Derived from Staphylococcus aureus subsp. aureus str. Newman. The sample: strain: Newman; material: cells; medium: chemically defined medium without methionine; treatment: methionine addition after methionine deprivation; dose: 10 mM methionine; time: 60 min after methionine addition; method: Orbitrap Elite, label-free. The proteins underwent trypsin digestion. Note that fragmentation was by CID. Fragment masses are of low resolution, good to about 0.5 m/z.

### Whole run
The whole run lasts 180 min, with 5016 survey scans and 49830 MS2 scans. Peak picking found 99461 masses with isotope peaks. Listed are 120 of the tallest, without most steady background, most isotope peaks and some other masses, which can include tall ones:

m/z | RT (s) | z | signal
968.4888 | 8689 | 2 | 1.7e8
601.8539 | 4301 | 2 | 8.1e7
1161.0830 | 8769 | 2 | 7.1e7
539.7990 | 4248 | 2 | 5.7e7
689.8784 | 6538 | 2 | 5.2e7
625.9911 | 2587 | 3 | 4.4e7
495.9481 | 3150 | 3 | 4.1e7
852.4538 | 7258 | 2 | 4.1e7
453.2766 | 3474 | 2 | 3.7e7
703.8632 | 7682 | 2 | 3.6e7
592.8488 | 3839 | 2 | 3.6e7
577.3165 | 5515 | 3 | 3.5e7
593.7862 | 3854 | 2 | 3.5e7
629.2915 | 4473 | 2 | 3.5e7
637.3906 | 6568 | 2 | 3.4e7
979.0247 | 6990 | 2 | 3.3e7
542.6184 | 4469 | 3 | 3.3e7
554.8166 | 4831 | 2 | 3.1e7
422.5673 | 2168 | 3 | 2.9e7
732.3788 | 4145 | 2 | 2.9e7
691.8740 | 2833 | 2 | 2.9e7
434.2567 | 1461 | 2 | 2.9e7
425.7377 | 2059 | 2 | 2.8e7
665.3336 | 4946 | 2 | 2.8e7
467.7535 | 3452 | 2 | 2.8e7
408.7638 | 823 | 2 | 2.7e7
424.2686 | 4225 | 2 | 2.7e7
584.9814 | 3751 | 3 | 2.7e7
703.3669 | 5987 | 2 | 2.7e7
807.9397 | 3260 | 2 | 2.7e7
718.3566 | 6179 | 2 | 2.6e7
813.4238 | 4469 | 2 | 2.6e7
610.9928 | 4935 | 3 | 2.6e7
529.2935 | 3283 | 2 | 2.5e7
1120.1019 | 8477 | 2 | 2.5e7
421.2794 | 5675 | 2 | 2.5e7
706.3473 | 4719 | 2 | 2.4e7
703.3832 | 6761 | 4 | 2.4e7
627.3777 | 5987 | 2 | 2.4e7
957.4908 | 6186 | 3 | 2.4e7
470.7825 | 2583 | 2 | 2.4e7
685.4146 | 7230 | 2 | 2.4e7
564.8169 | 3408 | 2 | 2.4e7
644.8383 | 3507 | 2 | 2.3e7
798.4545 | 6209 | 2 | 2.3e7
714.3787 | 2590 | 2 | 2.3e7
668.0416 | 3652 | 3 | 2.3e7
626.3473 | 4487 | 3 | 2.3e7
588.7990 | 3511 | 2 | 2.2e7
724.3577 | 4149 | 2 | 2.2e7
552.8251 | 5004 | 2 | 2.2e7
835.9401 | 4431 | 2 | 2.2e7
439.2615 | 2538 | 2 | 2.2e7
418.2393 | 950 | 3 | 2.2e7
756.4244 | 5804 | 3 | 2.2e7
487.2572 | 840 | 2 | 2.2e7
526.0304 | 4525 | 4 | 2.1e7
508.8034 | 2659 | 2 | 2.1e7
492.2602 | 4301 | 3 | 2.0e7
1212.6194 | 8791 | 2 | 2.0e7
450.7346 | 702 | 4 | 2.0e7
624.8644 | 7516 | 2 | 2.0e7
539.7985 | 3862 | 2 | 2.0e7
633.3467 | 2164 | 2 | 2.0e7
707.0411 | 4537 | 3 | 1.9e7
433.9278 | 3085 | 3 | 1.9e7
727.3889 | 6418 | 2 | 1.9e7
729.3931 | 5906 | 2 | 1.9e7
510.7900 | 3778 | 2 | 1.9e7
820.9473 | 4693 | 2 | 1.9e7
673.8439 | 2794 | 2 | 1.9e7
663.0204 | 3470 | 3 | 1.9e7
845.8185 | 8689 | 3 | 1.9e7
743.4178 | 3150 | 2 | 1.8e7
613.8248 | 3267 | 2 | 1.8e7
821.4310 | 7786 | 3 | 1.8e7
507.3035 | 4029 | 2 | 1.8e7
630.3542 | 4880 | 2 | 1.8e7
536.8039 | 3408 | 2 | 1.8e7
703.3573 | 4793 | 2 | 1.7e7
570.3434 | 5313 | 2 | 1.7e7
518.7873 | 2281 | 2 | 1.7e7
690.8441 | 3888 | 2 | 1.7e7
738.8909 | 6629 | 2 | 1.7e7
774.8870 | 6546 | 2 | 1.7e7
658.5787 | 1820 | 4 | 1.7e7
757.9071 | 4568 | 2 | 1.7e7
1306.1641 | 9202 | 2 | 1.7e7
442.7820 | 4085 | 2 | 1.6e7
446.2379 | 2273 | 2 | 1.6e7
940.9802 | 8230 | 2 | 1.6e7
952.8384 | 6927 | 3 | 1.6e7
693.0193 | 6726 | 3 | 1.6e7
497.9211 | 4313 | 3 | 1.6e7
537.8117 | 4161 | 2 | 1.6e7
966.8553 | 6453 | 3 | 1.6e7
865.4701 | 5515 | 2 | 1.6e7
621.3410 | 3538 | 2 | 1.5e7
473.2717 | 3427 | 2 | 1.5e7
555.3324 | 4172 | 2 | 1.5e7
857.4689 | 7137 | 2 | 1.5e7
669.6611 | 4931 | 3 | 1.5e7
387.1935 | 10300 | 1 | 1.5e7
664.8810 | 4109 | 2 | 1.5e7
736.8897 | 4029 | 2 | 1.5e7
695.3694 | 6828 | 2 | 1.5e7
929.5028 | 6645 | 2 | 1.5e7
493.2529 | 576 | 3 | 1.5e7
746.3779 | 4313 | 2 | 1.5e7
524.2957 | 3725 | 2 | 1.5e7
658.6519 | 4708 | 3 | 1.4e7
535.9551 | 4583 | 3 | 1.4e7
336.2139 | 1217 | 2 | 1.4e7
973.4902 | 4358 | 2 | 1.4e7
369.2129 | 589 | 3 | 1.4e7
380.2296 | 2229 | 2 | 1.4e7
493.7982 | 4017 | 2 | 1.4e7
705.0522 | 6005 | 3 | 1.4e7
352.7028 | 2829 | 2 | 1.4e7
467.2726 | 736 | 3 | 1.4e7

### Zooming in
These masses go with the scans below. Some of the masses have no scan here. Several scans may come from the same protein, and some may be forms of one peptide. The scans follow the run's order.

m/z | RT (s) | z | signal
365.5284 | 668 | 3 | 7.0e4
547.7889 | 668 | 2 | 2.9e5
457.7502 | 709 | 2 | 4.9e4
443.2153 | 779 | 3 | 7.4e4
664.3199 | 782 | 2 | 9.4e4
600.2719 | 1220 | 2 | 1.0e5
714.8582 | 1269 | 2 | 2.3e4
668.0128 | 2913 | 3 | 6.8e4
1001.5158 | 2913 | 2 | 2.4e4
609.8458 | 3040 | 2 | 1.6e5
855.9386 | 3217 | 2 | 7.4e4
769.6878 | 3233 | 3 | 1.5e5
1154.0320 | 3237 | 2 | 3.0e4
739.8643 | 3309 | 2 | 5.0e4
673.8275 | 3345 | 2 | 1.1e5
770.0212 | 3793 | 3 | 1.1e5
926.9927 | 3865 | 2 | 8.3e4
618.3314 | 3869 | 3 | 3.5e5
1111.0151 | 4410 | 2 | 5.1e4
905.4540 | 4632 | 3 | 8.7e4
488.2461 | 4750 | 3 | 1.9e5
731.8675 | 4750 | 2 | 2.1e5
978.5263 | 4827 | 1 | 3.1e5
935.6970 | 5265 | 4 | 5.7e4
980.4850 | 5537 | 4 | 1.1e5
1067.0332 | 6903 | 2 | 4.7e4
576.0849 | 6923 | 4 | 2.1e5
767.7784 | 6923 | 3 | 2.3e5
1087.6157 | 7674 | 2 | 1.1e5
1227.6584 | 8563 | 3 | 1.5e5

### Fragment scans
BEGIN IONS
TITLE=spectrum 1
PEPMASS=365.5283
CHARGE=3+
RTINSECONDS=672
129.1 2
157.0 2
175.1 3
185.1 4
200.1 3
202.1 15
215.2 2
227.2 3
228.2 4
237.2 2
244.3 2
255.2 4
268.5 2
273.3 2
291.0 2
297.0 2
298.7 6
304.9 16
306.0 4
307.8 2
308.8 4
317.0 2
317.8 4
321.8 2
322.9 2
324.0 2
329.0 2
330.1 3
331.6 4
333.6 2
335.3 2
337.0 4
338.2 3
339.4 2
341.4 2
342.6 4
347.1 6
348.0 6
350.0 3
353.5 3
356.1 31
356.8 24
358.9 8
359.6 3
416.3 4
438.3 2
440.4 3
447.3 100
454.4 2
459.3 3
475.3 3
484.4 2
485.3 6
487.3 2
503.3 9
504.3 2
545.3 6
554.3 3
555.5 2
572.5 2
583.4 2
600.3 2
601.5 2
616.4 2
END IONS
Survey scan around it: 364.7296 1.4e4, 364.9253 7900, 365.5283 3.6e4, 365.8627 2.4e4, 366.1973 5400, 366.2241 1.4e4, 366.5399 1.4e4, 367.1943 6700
Interpretation: SNPSHGVIQR, probability 98%
Fragment annotation: [(175.1, "y1+"), (202.1, "b2+"), (416.3, "y3+"), (447.3, "y8++")]

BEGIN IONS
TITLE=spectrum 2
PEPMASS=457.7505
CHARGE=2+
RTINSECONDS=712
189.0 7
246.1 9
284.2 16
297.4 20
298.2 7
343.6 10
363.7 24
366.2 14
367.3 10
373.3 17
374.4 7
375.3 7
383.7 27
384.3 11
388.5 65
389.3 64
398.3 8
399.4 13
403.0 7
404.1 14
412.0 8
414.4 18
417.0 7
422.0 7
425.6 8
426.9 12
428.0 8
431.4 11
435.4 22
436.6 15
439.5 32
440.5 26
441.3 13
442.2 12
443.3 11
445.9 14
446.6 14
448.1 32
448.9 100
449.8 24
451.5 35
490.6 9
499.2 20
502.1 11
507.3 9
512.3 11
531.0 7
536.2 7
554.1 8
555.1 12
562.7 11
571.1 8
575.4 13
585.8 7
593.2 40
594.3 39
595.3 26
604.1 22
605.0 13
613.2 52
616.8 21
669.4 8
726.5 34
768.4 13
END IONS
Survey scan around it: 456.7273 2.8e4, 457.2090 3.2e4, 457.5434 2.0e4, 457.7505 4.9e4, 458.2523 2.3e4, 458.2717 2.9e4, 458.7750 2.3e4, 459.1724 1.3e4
Interpretation: STITEHVK, probability 98%
Fragment annotation: [(189.0, "b2+"), (246.1, "y2+"), (284.2, "b3-H2O+"), (414.4, "y7++"), (448.9, "precursor-H2O++"), (512.3, "y4+"), (613.2, "y5+"), (669.4, "b6+"), (726.5, "y6+"), (768.4, "b7+")]

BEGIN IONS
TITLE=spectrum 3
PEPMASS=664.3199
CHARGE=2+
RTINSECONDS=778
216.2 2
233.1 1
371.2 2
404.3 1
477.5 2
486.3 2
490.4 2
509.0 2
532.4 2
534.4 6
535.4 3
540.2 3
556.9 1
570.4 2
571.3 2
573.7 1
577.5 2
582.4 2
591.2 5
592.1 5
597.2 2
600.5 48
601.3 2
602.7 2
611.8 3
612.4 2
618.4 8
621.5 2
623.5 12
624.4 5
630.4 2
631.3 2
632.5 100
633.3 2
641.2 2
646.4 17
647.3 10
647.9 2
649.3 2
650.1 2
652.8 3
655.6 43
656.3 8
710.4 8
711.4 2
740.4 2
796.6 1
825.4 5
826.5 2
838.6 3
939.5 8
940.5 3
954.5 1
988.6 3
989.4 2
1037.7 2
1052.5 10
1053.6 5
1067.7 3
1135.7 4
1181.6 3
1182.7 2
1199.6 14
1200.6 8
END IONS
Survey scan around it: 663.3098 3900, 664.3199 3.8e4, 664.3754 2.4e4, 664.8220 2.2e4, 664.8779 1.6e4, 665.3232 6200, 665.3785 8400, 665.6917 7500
Interpretation: KFLNDSNM(+15.99)SQK, probability 99%
Fragment annotation: [(486.3, "b4-NH3+"), (600.5, "y10++"), (618.4, "b5+"), (623.5, "y5+"), (624.4, "y5+ isotope"), (655.6, "precursor-H2O++"), (710.4, "y6+"), (711.4, "y6+ isotope"), (825.4, "y7+"), (826.5, "y7+ isotope"), (939.5, "y8+"), (940.5, "y8+ isotope"), (1052.5, "y9+"), (1053.6, "b9+"), (1199.6, "y10+"), (1200.6, "y10+ isotope")]

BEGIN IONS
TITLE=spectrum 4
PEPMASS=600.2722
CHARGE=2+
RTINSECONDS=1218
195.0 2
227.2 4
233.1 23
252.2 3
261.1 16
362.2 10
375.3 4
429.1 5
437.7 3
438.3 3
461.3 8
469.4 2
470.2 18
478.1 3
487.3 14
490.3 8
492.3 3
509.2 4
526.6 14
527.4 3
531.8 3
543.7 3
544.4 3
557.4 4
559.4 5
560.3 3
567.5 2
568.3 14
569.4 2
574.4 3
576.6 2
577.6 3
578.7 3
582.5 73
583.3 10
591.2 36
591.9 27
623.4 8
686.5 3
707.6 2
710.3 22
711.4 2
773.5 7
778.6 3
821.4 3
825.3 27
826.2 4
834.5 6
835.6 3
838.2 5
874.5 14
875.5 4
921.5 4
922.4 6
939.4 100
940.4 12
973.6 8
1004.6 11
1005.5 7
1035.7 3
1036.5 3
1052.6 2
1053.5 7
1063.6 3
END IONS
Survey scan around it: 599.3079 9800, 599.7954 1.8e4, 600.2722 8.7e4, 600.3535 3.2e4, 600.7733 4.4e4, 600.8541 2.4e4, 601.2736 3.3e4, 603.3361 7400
Relative to scan 3, this peptide measures about 128.10 Da lighter. Recurring here: that scan's y5+, y6+, y7+, y8+ and y9+. Shifted by that mass: that scan's b5+ to 490.3 (b4+ here).
Interpretation: FLNDSNM(+15.99)SQK, probability 99%
Fragment annotation: [(233.1, "a2+"), (261.1, "b2+"), (362.2, "y3+"), (375.3, "b3+"), (470.2, "y8++"), (490.3, "b4+"), (492.3, "y4-NH3+"), (509.2, "y4+"), (559.4, "b5-H2O+"), (591.2, "precursor-H2O++"), (623.4, "y5+"), (710.3, "y6+"), (711.4, "y6+ isotope"), (821.4, "b7-NH3+"), (825.3, "y7+"), (826.2, "y7+ isotope"), (838.2, "b7+"), (921.5, "y8-H2O+"), (922.4, "y8-NH3+"), (939.4, "y8+"), (940.4, "y8+ isotope"), (1036.5, "b9-NH3+"), (1052.6, "y9+"), (1053.5, "b9+")]

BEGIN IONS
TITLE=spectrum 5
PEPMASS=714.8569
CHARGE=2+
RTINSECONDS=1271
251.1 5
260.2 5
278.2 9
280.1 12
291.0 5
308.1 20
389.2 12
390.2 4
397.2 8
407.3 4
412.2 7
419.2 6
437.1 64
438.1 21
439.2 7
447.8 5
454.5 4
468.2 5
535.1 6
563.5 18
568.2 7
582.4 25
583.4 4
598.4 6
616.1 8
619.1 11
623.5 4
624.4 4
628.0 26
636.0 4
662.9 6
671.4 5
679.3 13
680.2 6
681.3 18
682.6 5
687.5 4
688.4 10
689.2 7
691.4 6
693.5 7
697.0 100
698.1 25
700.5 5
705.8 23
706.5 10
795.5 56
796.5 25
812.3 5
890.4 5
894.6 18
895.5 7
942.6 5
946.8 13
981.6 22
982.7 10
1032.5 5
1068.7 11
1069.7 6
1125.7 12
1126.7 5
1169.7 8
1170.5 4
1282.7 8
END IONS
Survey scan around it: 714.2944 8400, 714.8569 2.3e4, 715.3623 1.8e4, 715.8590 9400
Interpretation: SSEGSSVNVNAHLK, probability 99%
Fragment annotation: [(260.2, "y2+"), (397.2, "y3+"), (447.8, "y8++"), (468.2, "y4+"), (563.5, "y11++"), (582.4, "y5+"), (583.4, "y5+ isotope"), (619.1, "y12-H2O++"), (628.0, "y12++"), (671.4, "y13++"), (705.8, "precursor-H2O++"), (795.5, "y7+"), (796.5, "y7+ isotope"), (894.6, "y8+"), (895.5, "y8+ isotope"), (981.6, "y9+"), (982.7, "y9+ isotope"), (1032.5, "b11+"), (1068.7, "y10+"), (1069.7, "y10+ isotope"), (1125.7, "y11+"), (1126.7, "y11+ isotope"), (1169.7, "b12+"), (1282.7, "b13+")]

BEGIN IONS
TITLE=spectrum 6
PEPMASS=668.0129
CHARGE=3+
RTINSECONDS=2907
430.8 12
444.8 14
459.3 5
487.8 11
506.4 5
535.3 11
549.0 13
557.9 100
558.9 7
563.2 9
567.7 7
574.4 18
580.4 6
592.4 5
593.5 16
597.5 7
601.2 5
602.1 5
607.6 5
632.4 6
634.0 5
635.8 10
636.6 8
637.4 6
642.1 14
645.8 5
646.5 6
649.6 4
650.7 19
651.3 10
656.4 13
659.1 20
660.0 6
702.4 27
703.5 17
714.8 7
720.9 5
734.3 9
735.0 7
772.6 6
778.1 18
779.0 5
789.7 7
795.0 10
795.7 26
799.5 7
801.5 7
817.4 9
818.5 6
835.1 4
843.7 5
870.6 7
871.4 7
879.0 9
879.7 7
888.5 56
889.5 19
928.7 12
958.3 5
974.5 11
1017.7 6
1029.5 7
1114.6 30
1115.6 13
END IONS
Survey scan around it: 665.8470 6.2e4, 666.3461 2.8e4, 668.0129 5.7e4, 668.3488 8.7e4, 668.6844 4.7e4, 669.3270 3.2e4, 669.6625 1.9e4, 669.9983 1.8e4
Interpretation: YKGVSPANAPESVQDAAAVK, probability 99%
Fragment annotation: [(444.8, "b9++ or y9++"), (459.3, "y5+"), (535.3, "b5+"), (549.0, "b11-H2O++ or y11-H2O++"), (557.9, "y11++ or b11++"), (574.4, "y6+"), (593.5, "y12++"), (632.4, "b6+"), (650.7, "y13++ or b13++"), (702.4, "y7+"), (734.3, "y15++"), (772.6, "b15++"), (778.1, "y16++"), (801.5, "y8+"), (817.4, "b8+"), (879.0, "b18++"), (888.5, "y9+ or b9+"), (928.7, "b19++"), (1114.6, "y11+ or b11+")]

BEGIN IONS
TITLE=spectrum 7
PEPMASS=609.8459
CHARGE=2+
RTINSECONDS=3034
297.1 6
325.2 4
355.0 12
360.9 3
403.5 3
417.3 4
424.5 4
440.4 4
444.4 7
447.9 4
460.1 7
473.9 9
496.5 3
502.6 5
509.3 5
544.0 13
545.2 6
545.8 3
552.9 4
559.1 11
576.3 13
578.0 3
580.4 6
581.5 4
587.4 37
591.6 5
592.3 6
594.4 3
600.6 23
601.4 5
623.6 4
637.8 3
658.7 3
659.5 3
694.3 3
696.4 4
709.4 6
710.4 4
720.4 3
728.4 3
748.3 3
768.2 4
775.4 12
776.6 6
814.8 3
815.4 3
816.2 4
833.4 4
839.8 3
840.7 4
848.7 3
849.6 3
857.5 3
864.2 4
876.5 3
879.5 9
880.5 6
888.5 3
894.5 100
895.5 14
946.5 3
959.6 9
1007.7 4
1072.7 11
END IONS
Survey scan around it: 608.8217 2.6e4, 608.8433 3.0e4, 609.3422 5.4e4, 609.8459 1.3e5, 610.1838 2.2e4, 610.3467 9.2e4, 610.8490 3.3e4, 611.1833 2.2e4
Interpretation: (+57.02)-GPIPTHDLALK, probability 60%
Fragment annotation: [(325.2, "b3+"), (444.4, "y4+"), (544.0, "y10-H2O++"), (600.6, "precursor-H2O++"), (696.4, "y6+"), (775.4, "b7+"), (776.6, "b7+ isotope"), (876.5, "y8-H2O+"), (888.5, "b8+"), (894.5, "y8+"), (895.5, "y8+ isotope"), (959.6, "b9+"), (1007.7, "y9+"), (1072.7, "b10+")]

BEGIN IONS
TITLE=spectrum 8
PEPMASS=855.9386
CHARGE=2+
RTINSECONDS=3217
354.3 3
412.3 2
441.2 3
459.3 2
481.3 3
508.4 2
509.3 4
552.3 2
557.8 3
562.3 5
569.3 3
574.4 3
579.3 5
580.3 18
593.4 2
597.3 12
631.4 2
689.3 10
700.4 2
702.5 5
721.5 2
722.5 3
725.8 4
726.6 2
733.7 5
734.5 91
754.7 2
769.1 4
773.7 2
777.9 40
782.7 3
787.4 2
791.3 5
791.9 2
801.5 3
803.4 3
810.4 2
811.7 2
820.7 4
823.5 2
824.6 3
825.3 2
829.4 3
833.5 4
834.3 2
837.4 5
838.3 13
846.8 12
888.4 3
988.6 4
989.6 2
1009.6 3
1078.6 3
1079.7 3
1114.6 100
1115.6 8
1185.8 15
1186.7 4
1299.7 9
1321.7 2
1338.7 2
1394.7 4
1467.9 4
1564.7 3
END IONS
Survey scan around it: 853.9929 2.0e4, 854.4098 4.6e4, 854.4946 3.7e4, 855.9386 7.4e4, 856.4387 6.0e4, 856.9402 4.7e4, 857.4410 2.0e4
Compared with scan 6, this peptide measures about 291.15 Da lighter. Shared peaks include scan 6's y5+, y6+, y7+, y8+, y12++, y15++ and y16++.
Interpretation: GVSPANAPESVQDAAAVK, probability 99%
Fragment annotation: [(412.3, "b5+"), (441.2, "y5-H2O+"), (459.3, "y5+"), (508.4, "b6-H2O+"), (557.8, "y11++"), (569.3, "a7+"), (574.4, "y6+"), (579.3, "b7-H2O+"), (580.3, "b7-NH3+"), (593.4, "y12++"), (597.3, "b7+"), (702.5, "y7+"), (734.5, "y15++"), (777.9, "y16++"), (801.5, "y8+"), (823.5, "b9+"), (846.8, "precursor-H2O++"), (888.4, "y9+"), (1009.6, "b11+"), (1114.6, "y11+"), (1115.6, "y11+ isotope"), (1185.8, "y12+"), (1186.7, "y12+ isotope"), (1299.7, "y13+"), (1394.7, "b15+"), (1467.9, "y15+"), (1564.7, "b17+")]

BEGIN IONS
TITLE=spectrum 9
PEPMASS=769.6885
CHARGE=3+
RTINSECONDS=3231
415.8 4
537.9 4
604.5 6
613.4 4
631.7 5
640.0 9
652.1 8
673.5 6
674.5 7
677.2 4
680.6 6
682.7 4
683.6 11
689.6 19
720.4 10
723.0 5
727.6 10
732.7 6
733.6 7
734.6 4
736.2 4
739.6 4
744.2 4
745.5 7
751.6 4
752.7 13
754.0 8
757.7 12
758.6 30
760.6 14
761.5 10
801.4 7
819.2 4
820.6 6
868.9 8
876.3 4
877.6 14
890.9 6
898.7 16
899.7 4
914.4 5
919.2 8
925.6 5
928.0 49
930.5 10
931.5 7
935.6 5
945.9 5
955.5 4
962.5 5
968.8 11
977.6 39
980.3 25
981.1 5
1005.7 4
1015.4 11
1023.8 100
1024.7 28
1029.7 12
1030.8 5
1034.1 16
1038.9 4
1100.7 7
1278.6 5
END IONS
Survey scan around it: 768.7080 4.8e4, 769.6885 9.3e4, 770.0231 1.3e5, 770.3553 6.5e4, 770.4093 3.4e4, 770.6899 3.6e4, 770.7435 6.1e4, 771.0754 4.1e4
Interpretation: TC(+57.02)SYC(+57.02)NGAGHVAVEQNTILGR, probability 99%
Fragment annotation: [(640.0, "b12++"), (673.5, "y6+"), (689.6, "b13++"), (754.0, "b14++"), (801.4, "y7+"), (898.7, "y17++"), (914.4, "b8+"), (930.5, "y8+"), (931.5, "y8+ isotope"), (980.3, "y18++"), (1023.8, "y19++"), (1029.7, "y9+ or b19-H2O++"), (1100.7, "y10+"), (1278.6, "b12+")]

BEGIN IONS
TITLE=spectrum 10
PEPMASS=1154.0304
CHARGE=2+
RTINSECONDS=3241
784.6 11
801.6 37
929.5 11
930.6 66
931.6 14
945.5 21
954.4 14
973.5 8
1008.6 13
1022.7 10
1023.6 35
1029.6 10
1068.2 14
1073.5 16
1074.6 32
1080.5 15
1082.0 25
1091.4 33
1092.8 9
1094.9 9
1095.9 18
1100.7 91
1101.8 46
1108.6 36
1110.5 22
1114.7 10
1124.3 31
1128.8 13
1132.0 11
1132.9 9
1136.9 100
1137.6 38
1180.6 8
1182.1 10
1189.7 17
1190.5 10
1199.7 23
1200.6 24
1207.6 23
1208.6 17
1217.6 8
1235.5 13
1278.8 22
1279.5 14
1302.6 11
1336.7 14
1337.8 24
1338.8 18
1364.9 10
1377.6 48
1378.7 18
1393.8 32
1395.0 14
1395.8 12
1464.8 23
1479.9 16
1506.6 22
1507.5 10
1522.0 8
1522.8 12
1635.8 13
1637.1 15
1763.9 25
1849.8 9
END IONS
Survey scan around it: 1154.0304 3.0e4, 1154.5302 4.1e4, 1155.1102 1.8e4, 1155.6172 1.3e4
Same neutral mass as scan 9, in a different charge state and at about the same time. The peaks in common include scan 9's y7+, y8+, y10+ and y19++.
Interpretation: TC(+57.02)SYC(+57.02)NGAGHVAVEQNTILGR, probability 99%
Fragment annotation: [(801.6, "y7+"), (930.6, "y8+"), (931.6, "y8+ isotope"), (954.4, "b9-NH3+"), (1023.6, "y19++"), (1029.6, "y9+"), (1080.5, "a10+"), (1091.4, "b10-NH3+"), (1100.7, "y10+"), (1101.8, "y10+ isotope"), (1108.6, "b10+"), (1199.7, "y11+"), (1207.6, "b11+"), (1208.6, "b11+ isotope"), (1336.7, "y12+"), (1377.6, "b13+"), (1378.7, "b13+ isotope"), (1393.8, "y13+"), (1464.8, "y14+"), (1506.6, "b14+"), (1507.5, "b14+ isotope"), (1522.0, "y15+"), (1635.8, "y16+"), (1849.8, "b17+")]

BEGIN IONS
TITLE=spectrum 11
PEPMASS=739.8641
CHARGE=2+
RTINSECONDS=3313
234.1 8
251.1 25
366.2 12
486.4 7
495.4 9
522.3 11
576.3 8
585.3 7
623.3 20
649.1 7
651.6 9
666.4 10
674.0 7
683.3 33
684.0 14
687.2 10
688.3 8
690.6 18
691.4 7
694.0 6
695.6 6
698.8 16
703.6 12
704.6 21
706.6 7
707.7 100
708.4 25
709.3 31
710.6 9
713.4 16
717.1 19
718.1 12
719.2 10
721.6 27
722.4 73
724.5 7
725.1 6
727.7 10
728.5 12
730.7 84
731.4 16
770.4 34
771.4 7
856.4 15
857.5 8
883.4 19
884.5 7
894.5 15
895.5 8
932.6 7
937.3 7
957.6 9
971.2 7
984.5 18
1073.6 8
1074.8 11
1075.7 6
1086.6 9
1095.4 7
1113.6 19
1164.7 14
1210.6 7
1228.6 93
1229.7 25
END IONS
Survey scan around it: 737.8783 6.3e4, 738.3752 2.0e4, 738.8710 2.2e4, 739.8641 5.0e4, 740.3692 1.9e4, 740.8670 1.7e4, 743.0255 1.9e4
Interpretation: LHDETLFTEM(+15.99)VK, probability 99%
Fragment annotation: [(234.1, "b2-NH3+"), (251.1, "b2+"), (366.2, "b3+"), (522.3, "y4+"), (623.3, "y5+"), (683.3, "y11++"), (709.3, "b6+"), (730.7, "precursor-H2O++"), (770.4, "y6+"), (771.4, "y6+ isotope"), (856.4, "b7+"), (857.5, "b7+ isotope"), (883.4, "y7+"), (884.5, "y7+ isotope"), (984.5, "y8+"), (1086.6, "b9+"), (1095.4, "y9-H2O+"), (1113.6, "y9+"), (1210.6, "y10-H2O+"), (1228.6, "y10+"), (1229.7, "y10+ isotope")]

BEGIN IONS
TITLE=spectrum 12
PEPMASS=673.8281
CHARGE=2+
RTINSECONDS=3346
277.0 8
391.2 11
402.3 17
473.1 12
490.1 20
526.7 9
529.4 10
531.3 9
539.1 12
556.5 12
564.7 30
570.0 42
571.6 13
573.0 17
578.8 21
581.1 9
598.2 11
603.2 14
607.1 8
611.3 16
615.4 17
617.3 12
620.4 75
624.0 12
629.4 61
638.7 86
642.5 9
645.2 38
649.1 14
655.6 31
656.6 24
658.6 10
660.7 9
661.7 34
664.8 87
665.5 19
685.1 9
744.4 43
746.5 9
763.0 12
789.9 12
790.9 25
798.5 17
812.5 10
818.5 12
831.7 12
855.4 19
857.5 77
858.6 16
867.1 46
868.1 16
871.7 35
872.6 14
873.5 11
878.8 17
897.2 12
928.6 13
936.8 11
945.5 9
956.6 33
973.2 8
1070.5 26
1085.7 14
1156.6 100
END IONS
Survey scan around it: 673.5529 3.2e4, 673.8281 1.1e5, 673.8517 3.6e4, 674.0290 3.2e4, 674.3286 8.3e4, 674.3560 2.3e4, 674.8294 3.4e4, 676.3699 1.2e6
Interpretation: LYNTGGAGHWVTA, probability 98%
Fragment annotation: [(391.2, "b3+"), (531.3, "b5-H2O+"), (629.4, "b12++"), (664.8, "precursor-H2O++"), (798.5, "y8+"), (855.4, "y9+"), (956.6, "y10+"), (1070.5, "y11+"), (1156.6, "b11+")]

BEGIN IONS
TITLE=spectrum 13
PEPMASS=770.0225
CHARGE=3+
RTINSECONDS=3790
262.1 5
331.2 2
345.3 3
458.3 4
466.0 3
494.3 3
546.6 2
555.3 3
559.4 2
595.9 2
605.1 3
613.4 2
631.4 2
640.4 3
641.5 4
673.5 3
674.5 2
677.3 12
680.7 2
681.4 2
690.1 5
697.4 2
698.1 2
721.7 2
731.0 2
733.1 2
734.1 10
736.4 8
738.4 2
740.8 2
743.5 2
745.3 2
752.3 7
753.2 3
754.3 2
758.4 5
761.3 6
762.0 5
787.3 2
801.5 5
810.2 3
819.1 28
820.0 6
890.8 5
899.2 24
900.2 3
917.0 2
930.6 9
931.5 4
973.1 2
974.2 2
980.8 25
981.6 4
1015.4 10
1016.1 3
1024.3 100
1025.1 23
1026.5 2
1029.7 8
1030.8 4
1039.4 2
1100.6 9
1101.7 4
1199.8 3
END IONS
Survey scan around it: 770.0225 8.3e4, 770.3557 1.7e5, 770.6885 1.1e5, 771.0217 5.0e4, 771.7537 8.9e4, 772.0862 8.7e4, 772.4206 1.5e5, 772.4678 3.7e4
Against scan 10, the neutral mass is about 1.00 Da heavier. Recurring here: that scan's y7+, y8+, y9+, y10+ and y11+.
Interpretation: TC(+57.02)SYC(+57.02)N(+0.98)GAGHVAVEQNTILGR, probability 98%
Fragment annotation: [(262.1, "b2+"), (345.3, "y3+"), (494.3, "b4-H2O+"), (555.3, "b10++"), (559.4, "y5+"), (640.4, "b12++"), (673.5, "y6+"), (677.3, "y19-H2O+++"), (690.1, "b13++"), (697.4, "y13++"), (733.1, "y14++"), (787.3, "b6+"), (801.5, "y7+"), (819.1, "y16++"), (899.2, "y17++"), (930.6, "y8+"), (931.5, "y8+ isotope"), (980.8, "y18++"), (1015.4, "y19-H2O++ or y19-NH3++"), (1024.3, "y19++"), (1029.7, "y9+"), (1030.8, "y9+ isotope"), (1100.6, "y10+"), (1101.7, "y10+ isotope"), (1199.8, "y11+")]

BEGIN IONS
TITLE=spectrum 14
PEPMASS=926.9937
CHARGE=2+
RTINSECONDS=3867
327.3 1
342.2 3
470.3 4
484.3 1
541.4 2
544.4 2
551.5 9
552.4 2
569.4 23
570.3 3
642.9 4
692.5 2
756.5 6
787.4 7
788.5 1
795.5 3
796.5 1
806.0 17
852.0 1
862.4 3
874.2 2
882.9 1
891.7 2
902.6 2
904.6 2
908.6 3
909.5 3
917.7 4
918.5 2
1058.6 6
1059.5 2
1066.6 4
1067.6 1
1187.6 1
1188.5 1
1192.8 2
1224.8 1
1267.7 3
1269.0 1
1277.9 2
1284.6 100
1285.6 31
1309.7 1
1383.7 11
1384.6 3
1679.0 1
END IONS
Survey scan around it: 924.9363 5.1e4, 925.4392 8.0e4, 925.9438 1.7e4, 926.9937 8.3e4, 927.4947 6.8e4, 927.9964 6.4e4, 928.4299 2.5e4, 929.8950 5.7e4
Interpretation: LEVKVPEGVDNEQQIR, probability 99%
Fragment annotation: [(342.2, "b3+"), (470.3, "b4+"), (544.4, "y4+"), (551.5, "b5-H2O+"), (569.4, "b5+"), (570.3, "b5+ isotope"), (642.9, "y11++"), (692.5, "y12++"), (756.5, "y13++"), (787.4, "y6+"), (788.5, "y6+ isotope"), (795.5, "b7+"), (796.5, "b7+ isotope"), (806.0, "y14++"), (1058.6, "y9+"), (1059.5, "y9+ isotope"), (1066.6, "b10+"), (1067.6, "b10+ isotope"), (1267.7, "y11-NH3+"), (1284.6, "y11+"), (1285.6, "y11+ isotope"), (1309.7, "b12+"), (1383.7, "y12+"), (1384.6, "y12+ isotope")]

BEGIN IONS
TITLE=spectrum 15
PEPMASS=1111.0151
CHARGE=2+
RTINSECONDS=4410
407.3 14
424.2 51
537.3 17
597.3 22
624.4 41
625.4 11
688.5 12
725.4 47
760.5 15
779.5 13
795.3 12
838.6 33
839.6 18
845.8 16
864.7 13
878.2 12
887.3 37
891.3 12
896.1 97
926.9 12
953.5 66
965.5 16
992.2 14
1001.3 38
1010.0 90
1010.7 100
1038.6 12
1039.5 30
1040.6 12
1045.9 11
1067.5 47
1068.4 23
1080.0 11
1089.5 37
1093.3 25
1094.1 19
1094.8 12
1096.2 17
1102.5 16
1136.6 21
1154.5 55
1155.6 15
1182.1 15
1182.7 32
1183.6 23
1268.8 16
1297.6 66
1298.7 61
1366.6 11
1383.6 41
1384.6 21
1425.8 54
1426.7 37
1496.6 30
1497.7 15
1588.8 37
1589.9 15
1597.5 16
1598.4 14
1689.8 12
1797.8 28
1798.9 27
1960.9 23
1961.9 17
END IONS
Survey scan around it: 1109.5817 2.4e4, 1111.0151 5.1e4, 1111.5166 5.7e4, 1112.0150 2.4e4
Interpretation: SDIDTTYKDDNDITSIYNK, probability 99%
Fragment annotation: [(407.3, "y3-NH3+"), (424.2, "y3+"), (537.3, "y4+"), (624.4, "y5+"), (625.4, "y5+ isotope"), (725.4, "y6+"), (838.6, "y7+"), (839.6, "y7+ isotope"), (896.1, "y15++"), (953.5, "y8+"), (1010.0, "y17++"), (1039.5, "b9+"), (1040.6, "b9+ isotope"), (1067.5, "y9+"), (1068.4, "y9+ isotope"), (1136.6, "b10-H2O+"), (1154.5, "b10+"), (1155.6, "b10+ isotope"), (1182.7, "y10+"), (1183.6, "y10+ isotope"), (1297.6, "y11+"), (1298.7, "y11+ isotope"), (1366.6, "b12-NH3+"), (1383.6, "b12+"), (1384.6, "b12+ isotope"), (1425.8, "y12+"), (1426.7, "y12+ isotope"), (1496.6, "b13+"), (1497.7, "b13+ isotope"), (1588.8, "y13+"), (1589.9, "y13+ isotope"), (1689.8, "y14+"), (1797.8, "b16+"), (1798.9, "b16+ isotope"), (1960.9, "b17+"), (1961.9, "b17+ isotope")]

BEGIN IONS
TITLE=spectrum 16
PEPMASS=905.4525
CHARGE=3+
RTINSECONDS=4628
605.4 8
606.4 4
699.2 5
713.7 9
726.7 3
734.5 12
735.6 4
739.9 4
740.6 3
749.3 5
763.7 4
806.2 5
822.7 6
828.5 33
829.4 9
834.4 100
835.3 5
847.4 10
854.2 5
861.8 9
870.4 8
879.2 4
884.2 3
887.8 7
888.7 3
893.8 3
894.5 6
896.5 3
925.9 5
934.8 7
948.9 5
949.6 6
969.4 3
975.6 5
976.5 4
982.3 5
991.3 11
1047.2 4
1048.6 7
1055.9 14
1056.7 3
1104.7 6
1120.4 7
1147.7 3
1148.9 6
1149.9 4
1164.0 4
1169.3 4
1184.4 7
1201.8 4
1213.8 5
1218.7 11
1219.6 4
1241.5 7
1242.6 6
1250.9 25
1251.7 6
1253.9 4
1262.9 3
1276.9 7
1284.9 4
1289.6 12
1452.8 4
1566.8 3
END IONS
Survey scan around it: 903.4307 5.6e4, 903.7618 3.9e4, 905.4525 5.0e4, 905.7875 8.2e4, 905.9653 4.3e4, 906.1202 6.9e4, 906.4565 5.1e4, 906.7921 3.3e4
Interpretation: LTPPRQENVLNYANEQLEEQNSK, probability 99%
Fragment annotation: [(605.4, "y5+"), (606.4, "y5+ isotope"), (713.7, "b12++"), (734.5, "y6+"), (735.6, "y6+ isotope"), (806.2, "b14++"), (822.7, "b7+"), (828.5, "y21-H2O+++"), (834.4, "y21+++"), (847.4, "y7+"), (870.4, "b15++"), (975.6, "y8+"), (991.3, "b17++"), (1055.9, "b18++"), (1104.7, "y9+"), (1120.4, "b19++"), (1148.9, "b10+"), (1149.9, "b10+ isotope"), (1184.4, "b20++"), (1218.7, "y10+"), (1219.6, "y10+ isotope"), (1250.9, "y21++"), (1262.9, "b11+"), (1284.9, "b22++"), (1289.6, "y11+"), (1452.8, "y12+"), (1566.8, "y13+")]

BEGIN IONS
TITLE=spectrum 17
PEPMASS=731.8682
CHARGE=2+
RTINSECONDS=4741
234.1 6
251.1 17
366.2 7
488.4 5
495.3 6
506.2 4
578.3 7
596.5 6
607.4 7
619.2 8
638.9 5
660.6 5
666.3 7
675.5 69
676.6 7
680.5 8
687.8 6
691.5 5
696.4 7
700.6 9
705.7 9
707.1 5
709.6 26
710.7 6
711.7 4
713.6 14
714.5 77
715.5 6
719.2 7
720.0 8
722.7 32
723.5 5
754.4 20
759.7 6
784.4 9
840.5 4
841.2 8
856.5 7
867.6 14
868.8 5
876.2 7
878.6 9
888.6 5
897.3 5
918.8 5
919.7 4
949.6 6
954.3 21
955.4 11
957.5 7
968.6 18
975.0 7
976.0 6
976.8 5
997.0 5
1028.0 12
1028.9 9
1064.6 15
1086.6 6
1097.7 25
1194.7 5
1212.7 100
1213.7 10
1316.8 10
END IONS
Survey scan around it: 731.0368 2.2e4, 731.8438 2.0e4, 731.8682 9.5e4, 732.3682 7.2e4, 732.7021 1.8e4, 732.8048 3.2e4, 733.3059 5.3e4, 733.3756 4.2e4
Relative to scan 11, this peptide measures about 15.99 Da lighter. Recurring here: that scan's b2+, b3+, b6+, b7+ and b9+. Moved by the same mass: scan 11's y4+ to 506.2, y5+ to 607.4, y6+ to 754.4, y7+ to 867.6, y8+ to 968.6.
Interpretation: LHDETLFTEMVK, probability 99%
Fragment annotation: [(251.1, "b2+"), (366.2, "b3+"), (488.4, "y4-H2O+"), (495.3, "b4+"), (506.2, "y4+"), (578.3, "b5-H2O+"), (596.5, "b5+"), (607.4, "y5+"), (675.5, "y11++"), (691.5, "b6-H2O+"), (709.6, "b6+"), (710.7, "b6+ isotope"), (722.7, "precursor-H2O++"), (754.4, "y6+"), (856.5, "b7+"), (867.6, "y7+"), (957.5, "b8+"), (968.6, "y8+"), (1086.6, "b9+"), (1097.7, "y9+"), (1194.7, "y10-H2O+"), (1212.7, "y10+"), (1213.7, "y10+ isotope"), (1316.8, "b11+")]

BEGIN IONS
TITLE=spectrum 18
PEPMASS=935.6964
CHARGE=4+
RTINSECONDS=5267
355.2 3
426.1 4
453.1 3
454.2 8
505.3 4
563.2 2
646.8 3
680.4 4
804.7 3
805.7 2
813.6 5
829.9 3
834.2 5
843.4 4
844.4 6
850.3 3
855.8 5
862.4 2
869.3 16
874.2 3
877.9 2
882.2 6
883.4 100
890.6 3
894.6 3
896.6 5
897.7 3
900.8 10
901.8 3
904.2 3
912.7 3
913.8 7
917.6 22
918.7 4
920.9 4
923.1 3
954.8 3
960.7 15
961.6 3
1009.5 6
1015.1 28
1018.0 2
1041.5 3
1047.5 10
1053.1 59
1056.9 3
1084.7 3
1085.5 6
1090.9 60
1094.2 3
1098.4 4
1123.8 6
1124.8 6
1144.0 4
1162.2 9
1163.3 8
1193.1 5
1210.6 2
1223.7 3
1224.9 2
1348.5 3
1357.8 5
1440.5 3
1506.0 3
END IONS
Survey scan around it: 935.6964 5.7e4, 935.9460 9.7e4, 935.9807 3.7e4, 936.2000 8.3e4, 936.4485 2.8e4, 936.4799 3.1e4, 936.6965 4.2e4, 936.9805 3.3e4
Interpretation: QENVLNYANEQLEEQNSKGDNVVDINSYKQEK, probability 99%
Fragment annotation: [(355.2, "b3-NH3+"), (680.4, "b6-H2O+"), (869.3, "y15++"), (896.6, "y7+"), (897.7, "y7+ isotope"), (912.7, "y16++"), (960.7, "y17-H2O++ or y25+++"), (1015.1, "y26+++"), (1053.1, "y27+++"), (1090.9, "y28+++"), (1098.4, "y19++"), (1124.8, "y9+"), (1223.7, "y10+"), (1440.5, "y25++")]

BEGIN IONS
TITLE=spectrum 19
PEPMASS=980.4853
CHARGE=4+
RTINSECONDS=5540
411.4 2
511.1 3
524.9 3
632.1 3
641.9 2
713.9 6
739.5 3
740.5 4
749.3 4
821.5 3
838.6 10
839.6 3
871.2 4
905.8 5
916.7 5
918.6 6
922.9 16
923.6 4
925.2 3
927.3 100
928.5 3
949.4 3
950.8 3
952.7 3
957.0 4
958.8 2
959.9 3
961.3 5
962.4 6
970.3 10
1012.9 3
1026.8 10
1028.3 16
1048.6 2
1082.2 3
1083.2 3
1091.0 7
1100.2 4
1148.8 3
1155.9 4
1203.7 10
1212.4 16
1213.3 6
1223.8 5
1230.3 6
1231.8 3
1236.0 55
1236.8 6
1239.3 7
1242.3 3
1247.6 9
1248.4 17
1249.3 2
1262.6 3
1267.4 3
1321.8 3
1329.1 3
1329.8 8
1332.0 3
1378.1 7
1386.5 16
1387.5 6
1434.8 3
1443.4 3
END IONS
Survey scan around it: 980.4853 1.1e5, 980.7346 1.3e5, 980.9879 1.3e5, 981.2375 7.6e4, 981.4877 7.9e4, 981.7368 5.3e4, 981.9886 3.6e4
Compared with scan 16, this peptide measures about 1204.58 Da heavier. Shared peaks include scan 16's b10+ and b11+. Shifted by that mass, divided by the ion's charge: scan 16's y21+++ to 1236.0 (y32+++ here).
Interpretation: LTPPRQENVLNYANEQLEEQNSKGDNVVDINSYK, probability 99%
Fragment annotation: [(511.1, "y4+"), (739.5, "y6+"), (838.6, "y7+"), (839.6, "y7+ isotope"), (970.3, "y17++"), (1026.8, "y18++"), (1028.3, "b27+++"), (1148.8, "b10+"), (1212.4, "y21++"), (1236.0, "y32+++"), (1247.6, "y22++"), (1262.6, "b11+"), (1329.1, "y23++"), (1386.5, "y24++")]

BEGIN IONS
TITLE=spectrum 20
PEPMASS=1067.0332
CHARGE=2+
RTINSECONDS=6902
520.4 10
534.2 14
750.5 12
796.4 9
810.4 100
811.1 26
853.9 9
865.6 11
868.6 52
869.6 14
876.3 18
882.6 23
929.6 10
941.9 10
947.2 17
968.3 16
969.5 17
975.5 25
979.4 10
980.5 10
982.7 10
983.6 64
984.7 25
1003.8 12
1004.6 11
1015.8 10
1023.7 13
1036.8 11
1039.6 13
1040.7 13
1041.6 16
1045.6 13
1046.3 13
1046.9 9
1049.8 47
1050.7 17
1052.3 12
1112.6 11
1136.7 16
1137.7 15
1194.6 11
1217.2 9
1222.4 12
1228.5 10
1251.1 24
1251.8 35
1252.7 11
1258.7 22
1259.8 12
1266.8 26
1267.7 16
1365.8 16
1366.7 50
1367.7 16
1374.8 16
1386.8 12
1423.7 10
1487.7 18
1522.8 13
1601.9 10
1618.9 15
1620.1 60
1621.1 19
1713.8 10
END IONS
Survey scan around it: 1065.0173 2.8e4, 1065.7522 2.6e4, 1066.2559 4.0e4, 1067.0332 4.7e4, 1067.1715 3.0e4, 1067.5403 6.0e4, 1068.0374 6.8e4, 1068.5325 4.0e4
Interpretation: LAGEGSPGVN(+0.98)GGPAGDLYVVFR, probability 25%
Fragment annotation: [(520.4, "y4+"), (750.5, "b9-H2O+"), (796.4, "y6+"), (810.4, "y16++"), (865.6, "b10-H2O+"), (979.4, "b12-H2O+"), (980.5, "b12-NH3+"), (1039.6, "y9+"), (1136.7, "y10+"), (1365.8, "y13+"), (1601.9, "y16-NH3+"), (1618.9, "y16+")]

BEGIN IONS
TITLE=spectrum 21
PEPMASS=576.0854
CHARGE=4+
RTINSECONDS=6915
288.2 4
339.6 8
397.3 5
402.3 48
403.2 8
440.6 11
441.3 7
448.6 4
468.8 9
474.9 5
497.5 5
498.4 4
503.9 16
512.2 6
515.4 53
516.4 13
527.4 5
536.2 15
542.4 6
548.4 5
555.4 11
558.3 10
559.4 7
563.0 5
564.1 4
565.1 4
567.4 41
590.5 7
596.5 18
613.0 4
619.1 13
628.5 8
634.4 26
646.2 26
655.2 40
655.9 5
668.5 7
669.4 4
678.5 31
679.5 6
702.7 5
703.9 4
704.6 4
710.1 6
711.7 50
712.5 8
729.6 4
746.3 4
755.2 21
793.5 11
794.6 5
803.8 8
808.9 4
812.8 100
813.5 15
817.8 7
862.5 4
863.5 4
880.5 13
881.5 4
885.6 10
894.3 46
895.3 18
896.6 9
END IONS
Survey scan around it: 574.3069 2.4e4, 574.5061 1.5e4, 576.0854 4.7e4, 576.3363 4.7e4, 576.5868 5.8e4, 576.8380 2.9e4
Interpretation: KLAELINIKPSTLSDYLNLR, probability 99%
Fragment annotation: [(288.2, "y2+"), (402.3, "y3+"), (403.2, "y3+ isotope"), (515.4, "y4+"), (516.4, "y4+ isotope"), (555.4, "b5+"), (634.4, "b17+++"), (655.2, "b12++"), (668.5, "b6+"), (678.5, "y5+"), (679.5, "y5+ isotope"), (711.7, "b13++"), (755.2, "b14++"), (793.5, "y6+"), (794.6, "y6+ isotope"), (812.8, "b15++"), (880.5, "y7+"), (881.5, "y7+ isotope"), (894.3, "b16++")]

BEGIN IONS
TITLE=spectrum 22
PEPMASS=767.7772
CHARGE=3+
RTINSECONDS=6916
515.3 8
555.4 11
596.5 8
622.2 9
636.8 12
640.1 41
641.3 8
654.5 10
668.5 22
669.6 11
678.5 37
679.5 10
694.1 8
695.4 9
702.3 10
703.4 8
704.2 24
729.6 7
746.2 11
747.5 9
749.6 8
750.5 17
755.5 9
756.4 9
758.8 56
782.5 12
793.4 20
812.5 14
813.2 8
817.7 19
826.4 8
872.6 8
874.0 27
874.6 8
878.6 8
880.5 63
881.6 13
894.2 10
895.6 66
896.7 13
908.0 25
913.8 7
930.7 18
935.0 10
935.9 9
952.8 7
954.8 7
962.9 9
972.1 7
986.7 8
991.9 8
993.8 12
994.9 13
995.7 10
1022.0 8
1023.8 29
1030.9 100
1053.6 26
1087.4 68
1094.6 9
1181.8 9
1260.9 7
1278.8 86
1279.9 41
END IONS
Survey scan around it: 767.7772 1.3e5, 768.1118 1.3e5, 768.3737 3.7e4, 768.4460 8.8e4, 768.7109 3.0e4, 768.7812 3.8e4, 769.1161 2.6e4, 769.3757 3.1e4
Same neutral mass as scan 21, in a different charge state and at about the same time. The peaks in common include that scan's b5+, b6+, b15++, b16++, y4+, y5+, y6+ and y7+.
Interpretation: KLAELINIKPSTLSDYLNLR, probability 99%
Fragment annotation: [(515.3, "y4+"), (555.4, "b5+"), (640.1, "y11++"), (668.5, "b6+"), (669.6, "b6+ isotope"), (678.5, "y5+"), (679.5, "y5+ isotope"), (704.2, "y12++"), (746.2, "b14-H2O++"), (782.5, "b7+"), (793.4, "y6+"), (812.5, "b15++"), (817.7, "y14++"), (874.0, "y15++"), (880.5, "y7+"), (881.6, "y7+ isotope"), (894.2, "b16++"), (895.6, "b8+"), (896.7, "b8+ isotope"), (930.7, "y16++"), (1023.8, "b9+"), (1030.9, "y18++"), (1087.4, "y19++"), (1094.6, "y9+"), (1278.8, "y11+"), (1279.9, "y11+ isotope")]

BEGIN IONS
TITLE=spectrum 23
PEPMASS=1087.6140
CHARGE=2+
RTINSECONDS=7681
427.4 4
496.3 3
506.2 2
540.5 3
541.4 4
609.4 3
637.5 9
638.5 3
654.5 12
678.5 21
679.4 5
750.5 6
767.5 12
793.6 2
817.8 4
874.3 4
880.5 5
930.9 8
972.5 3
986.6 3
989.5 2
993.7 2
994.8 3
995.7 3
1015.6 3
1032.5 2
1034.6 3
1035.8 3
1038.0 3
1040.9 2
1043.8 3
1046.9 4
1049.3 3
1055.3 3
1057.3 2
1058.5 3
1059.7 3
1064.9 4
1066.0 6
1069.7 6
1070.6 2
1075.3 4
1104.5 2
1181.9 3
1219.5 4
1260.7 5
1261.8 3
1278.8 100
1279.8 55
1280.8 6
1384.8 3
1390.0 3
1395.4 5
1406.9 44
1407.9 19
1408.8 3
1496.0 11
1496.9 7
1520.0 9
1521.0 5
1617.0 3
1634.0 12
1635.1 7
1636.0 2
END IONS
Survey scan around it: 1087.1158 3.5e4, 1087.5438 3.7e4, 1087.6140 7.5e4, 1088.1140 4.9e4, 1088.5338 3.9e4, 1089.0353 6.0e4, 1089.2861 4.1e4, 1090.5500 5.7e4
Interpretation: LAELINIKPSTLSDYLNLR via the M+1 peak, probability 99%
Fragment annotation: [(427.4, "b4+"), (540.5, "b5+"), (637.5, "b6-NH3+"), (638.5, "b6-NH3+ isotope"), (654.5, "b6+"), (678.5, "y5+"), (679.4, "y5+ isotope"), (750.5, "b7-NH3+"), (767.5, "b7+"), (793.6, "y6+"), (874.3, "y15++"), (880.5, "y7+"), (930.9, "y16++"), (993.7, "y8+"), (1278.8, "y11+"), (1279.8, "y11+ isotope"), (1406.9, "y12+"), (1407.9, "y12+ isotope"), (1496.0, "b14+"), (1496.9, "b14+ isotope"), (1520.0, "y13+"), (1521.0, "y13+ isotope"), (1617.0, "y14-NH3+"), (1634.0, "y14+"), (1635.1, "y14+ isotope")]

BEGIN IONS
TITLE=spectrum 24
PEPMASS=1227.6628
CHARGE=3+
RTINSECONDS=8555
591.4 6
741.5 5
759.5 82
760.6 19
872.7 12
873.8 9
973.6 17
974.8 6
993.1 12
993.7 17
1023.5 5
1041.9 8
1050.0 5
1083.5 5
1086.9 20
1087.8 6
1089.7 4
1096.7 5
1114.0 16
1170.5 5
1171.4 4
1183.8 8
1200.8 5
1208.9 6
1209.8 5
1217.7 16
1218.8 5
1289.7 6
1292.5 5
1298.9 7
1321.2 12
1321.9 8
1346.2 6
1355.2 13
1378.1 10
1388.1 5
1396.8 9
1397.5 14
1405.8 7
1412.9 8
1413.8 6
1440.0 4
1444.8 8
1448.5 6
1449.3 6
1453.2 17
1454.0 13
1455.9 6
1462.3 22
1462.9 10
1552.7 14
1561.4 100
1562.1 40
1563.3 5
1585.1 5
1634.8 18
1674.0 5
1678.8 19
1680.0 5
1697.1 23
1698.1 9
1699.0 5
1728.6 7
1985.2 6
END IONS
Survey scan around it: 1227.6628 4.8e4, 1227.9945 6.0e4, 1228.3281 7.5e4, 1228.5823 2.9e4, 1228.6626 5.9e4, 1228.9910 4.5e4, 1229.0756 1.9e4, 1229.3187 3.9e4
Interpretation: LNVSFPQAALGDEIKIPTLNNEVMLTIPAGTQTGK, probability 90%
Fragment annotation: [(591.4, "y6+"), (741.5, "y8-H2O+"), (759.5, "y8+"), (760.6, "y8+ isotope"), (872.7, "y9+"), (973.6, "y10+"), (974.8, "y10+ isotope"), (993.1, "y19++"), (1050.0, "y20++"), (1086.9, "y11+"), (1087.8, "y11+ isotope"), (1114.0, "y21++"), (1170.5, "y22++"), (1200.8, "y12-NH3+"), (1217.7, "y12+"), (1218.8, "y12+ isotope"), (1292.5, "y24++"), (1355.2, "b25++"), (1412.9, "y27++"), (1448.5, "y28++"), (1455.9, "b14+"), (1462.3, "b27++"), (1634.8, "y31++"), (1674.0, "y16+"), (1697.1, "b16+"), (1698.1, "b16+ isotope"), (1985.2, "y19+")]

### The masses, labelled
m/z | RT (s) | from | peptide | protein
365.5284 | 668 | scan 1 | SNPSHGVIQR | Phage cI-like repressor (A0A0H3KDZ7)
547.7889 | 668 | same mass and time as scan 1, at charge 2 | SNPSHGVIQR | Phage cI-like repressor (A0A0H3KDZ7)
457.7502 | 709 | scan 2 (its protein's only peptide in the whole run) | STITEHVK | rnmV (rests on one peptide)
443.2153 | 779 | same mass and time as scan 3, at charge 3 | KFLNDSNM(+15.99)SQK | Phage cI-like repressor (A0A0H3KDZ7)
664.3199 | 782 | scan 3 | KFLNDSNM(+15.99)SQK | Phage cI-like repressor (A0A0H3KDZ7)
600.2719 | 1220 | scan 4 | FLNDSNM(+15.99)SQK | Phage cI-like repressor (A0A0H3KDZ7)
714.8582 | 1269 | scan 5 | SSEGSSVNVNAHLK | sceD
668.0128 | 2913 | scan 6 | YKGVSPANAPESVQDAAAVK | sceD
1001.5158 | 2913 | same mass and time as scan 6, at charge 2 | YKGVSPANAPESVQDAAAVK | sceD
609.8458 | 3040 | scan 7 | (+57.02)-GPIPTHDLALK (uncertain) | Phage cI-like repressor (A0A0H3KDZ7), if the peptide is right
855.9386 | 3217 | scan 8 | GVSPANAPESVQDAAAVK | sceD
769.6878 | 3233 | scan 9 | TC(+57.02)SYC(+57.02)NGAGHVAVEQNTILGR | dnaJ
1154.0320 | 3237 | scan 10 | TC(+57.02)SYC(+57.02)NGAGHVAVEQNTILGR | dnaJ
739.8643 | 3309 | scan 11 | LHDETLFTEM(+15.99)VK | Phage cI-like repressor (A0A0H3KDZ7)
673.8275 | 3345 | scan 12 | LYNTGGAGHWVTA | sceD
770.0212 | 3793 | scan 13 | TC(+57.02)SYC(+57.02)N(+0.98)GAGHVAVEQNTILGR | dnaJ
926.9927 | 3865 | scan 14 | LEVKVPEGVDNEQQIR | dnaJ
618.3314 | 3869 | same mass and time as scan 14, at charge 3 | LEVKVPEGVDNEQQIR | dnaJ
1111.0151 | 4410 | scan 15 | SDIDTTYKDDNDITSIYNK | Phage cI-like repressor (A0A0H3KDZ7)
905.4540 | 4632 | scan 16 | LTPPRQENVLNYANEQLEEQNSK | Phage cI-like repressor (A0A0H3KDZ7)
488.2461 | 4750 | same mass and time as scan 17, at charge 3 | LHDETLFTEMVK | Phage cI-like repressor (A0A0H3KDZ7)
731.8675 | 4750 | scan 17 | LHDETLFTEMVK | Phage cI-like repressor (A0A0H3KDZ7)
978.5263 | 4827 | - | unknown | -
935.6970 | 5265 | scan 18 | QENVLNYANEQLEEQNSKGDNVVDINSYKQEK | Phage cI-like repressor (A0A0H3KDZ7)
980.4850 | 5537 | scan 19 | LTPPRQENVLNYANEQLEEQNSKGDNVVDINSYK | Phage cI-like repressor (A0A0H3KDZ7)
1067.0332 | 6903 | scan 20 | LAGEGSPGVN(+0.98)GGPAGDLYVVFR (only a guess) | dnaJ, if the peptide is right
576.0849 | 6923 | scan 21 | KLAELINIKPSTLSDYLNLR | Phage cI-like repressor (A0A0H3KDZ7)
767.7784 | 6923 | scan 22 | KLAELINIKPSTLSDYLNLR | Phage cI-like repressor (A0A0H3KDZ7)
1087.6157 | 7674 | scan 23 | LAELINIKPSTLSDYLNLR via the M+1 peak | Phage cI-like repressor (A0A0H3KDZ7)
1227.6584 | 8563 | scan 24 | LNVSFPQAALGDEIKIPTLNNEVMLTIPAGTQTGK | dnaJ

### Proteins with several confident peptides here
- Scans 1, 3, 4, 11, 15, 16, 17, 18, 19, 21, 22 and 23: 10 peptides of Phage cI-like repressor (NWMN_1921, A0A0H3KDZ7). These scans cover residues 15-55, 65-120 and 137-148 of its 237 residues. Scan 7 may belong here too.
- Scans 5, 6, 8 and 12: 4 peptides of Probable transglycosylase SceD (sceD, A6QIT9). These scans cover residues 147-160 and 199-231 of its 231 residues.
- Scans 9, 10, 13, 14 and 24: 3 peptides of Chaperone protein DnaJ (dnaJ, A6QHC2). These scans cover residues 165-185, 221-236 and 276-310 of its 379 residues. Scan 20 may belong here too.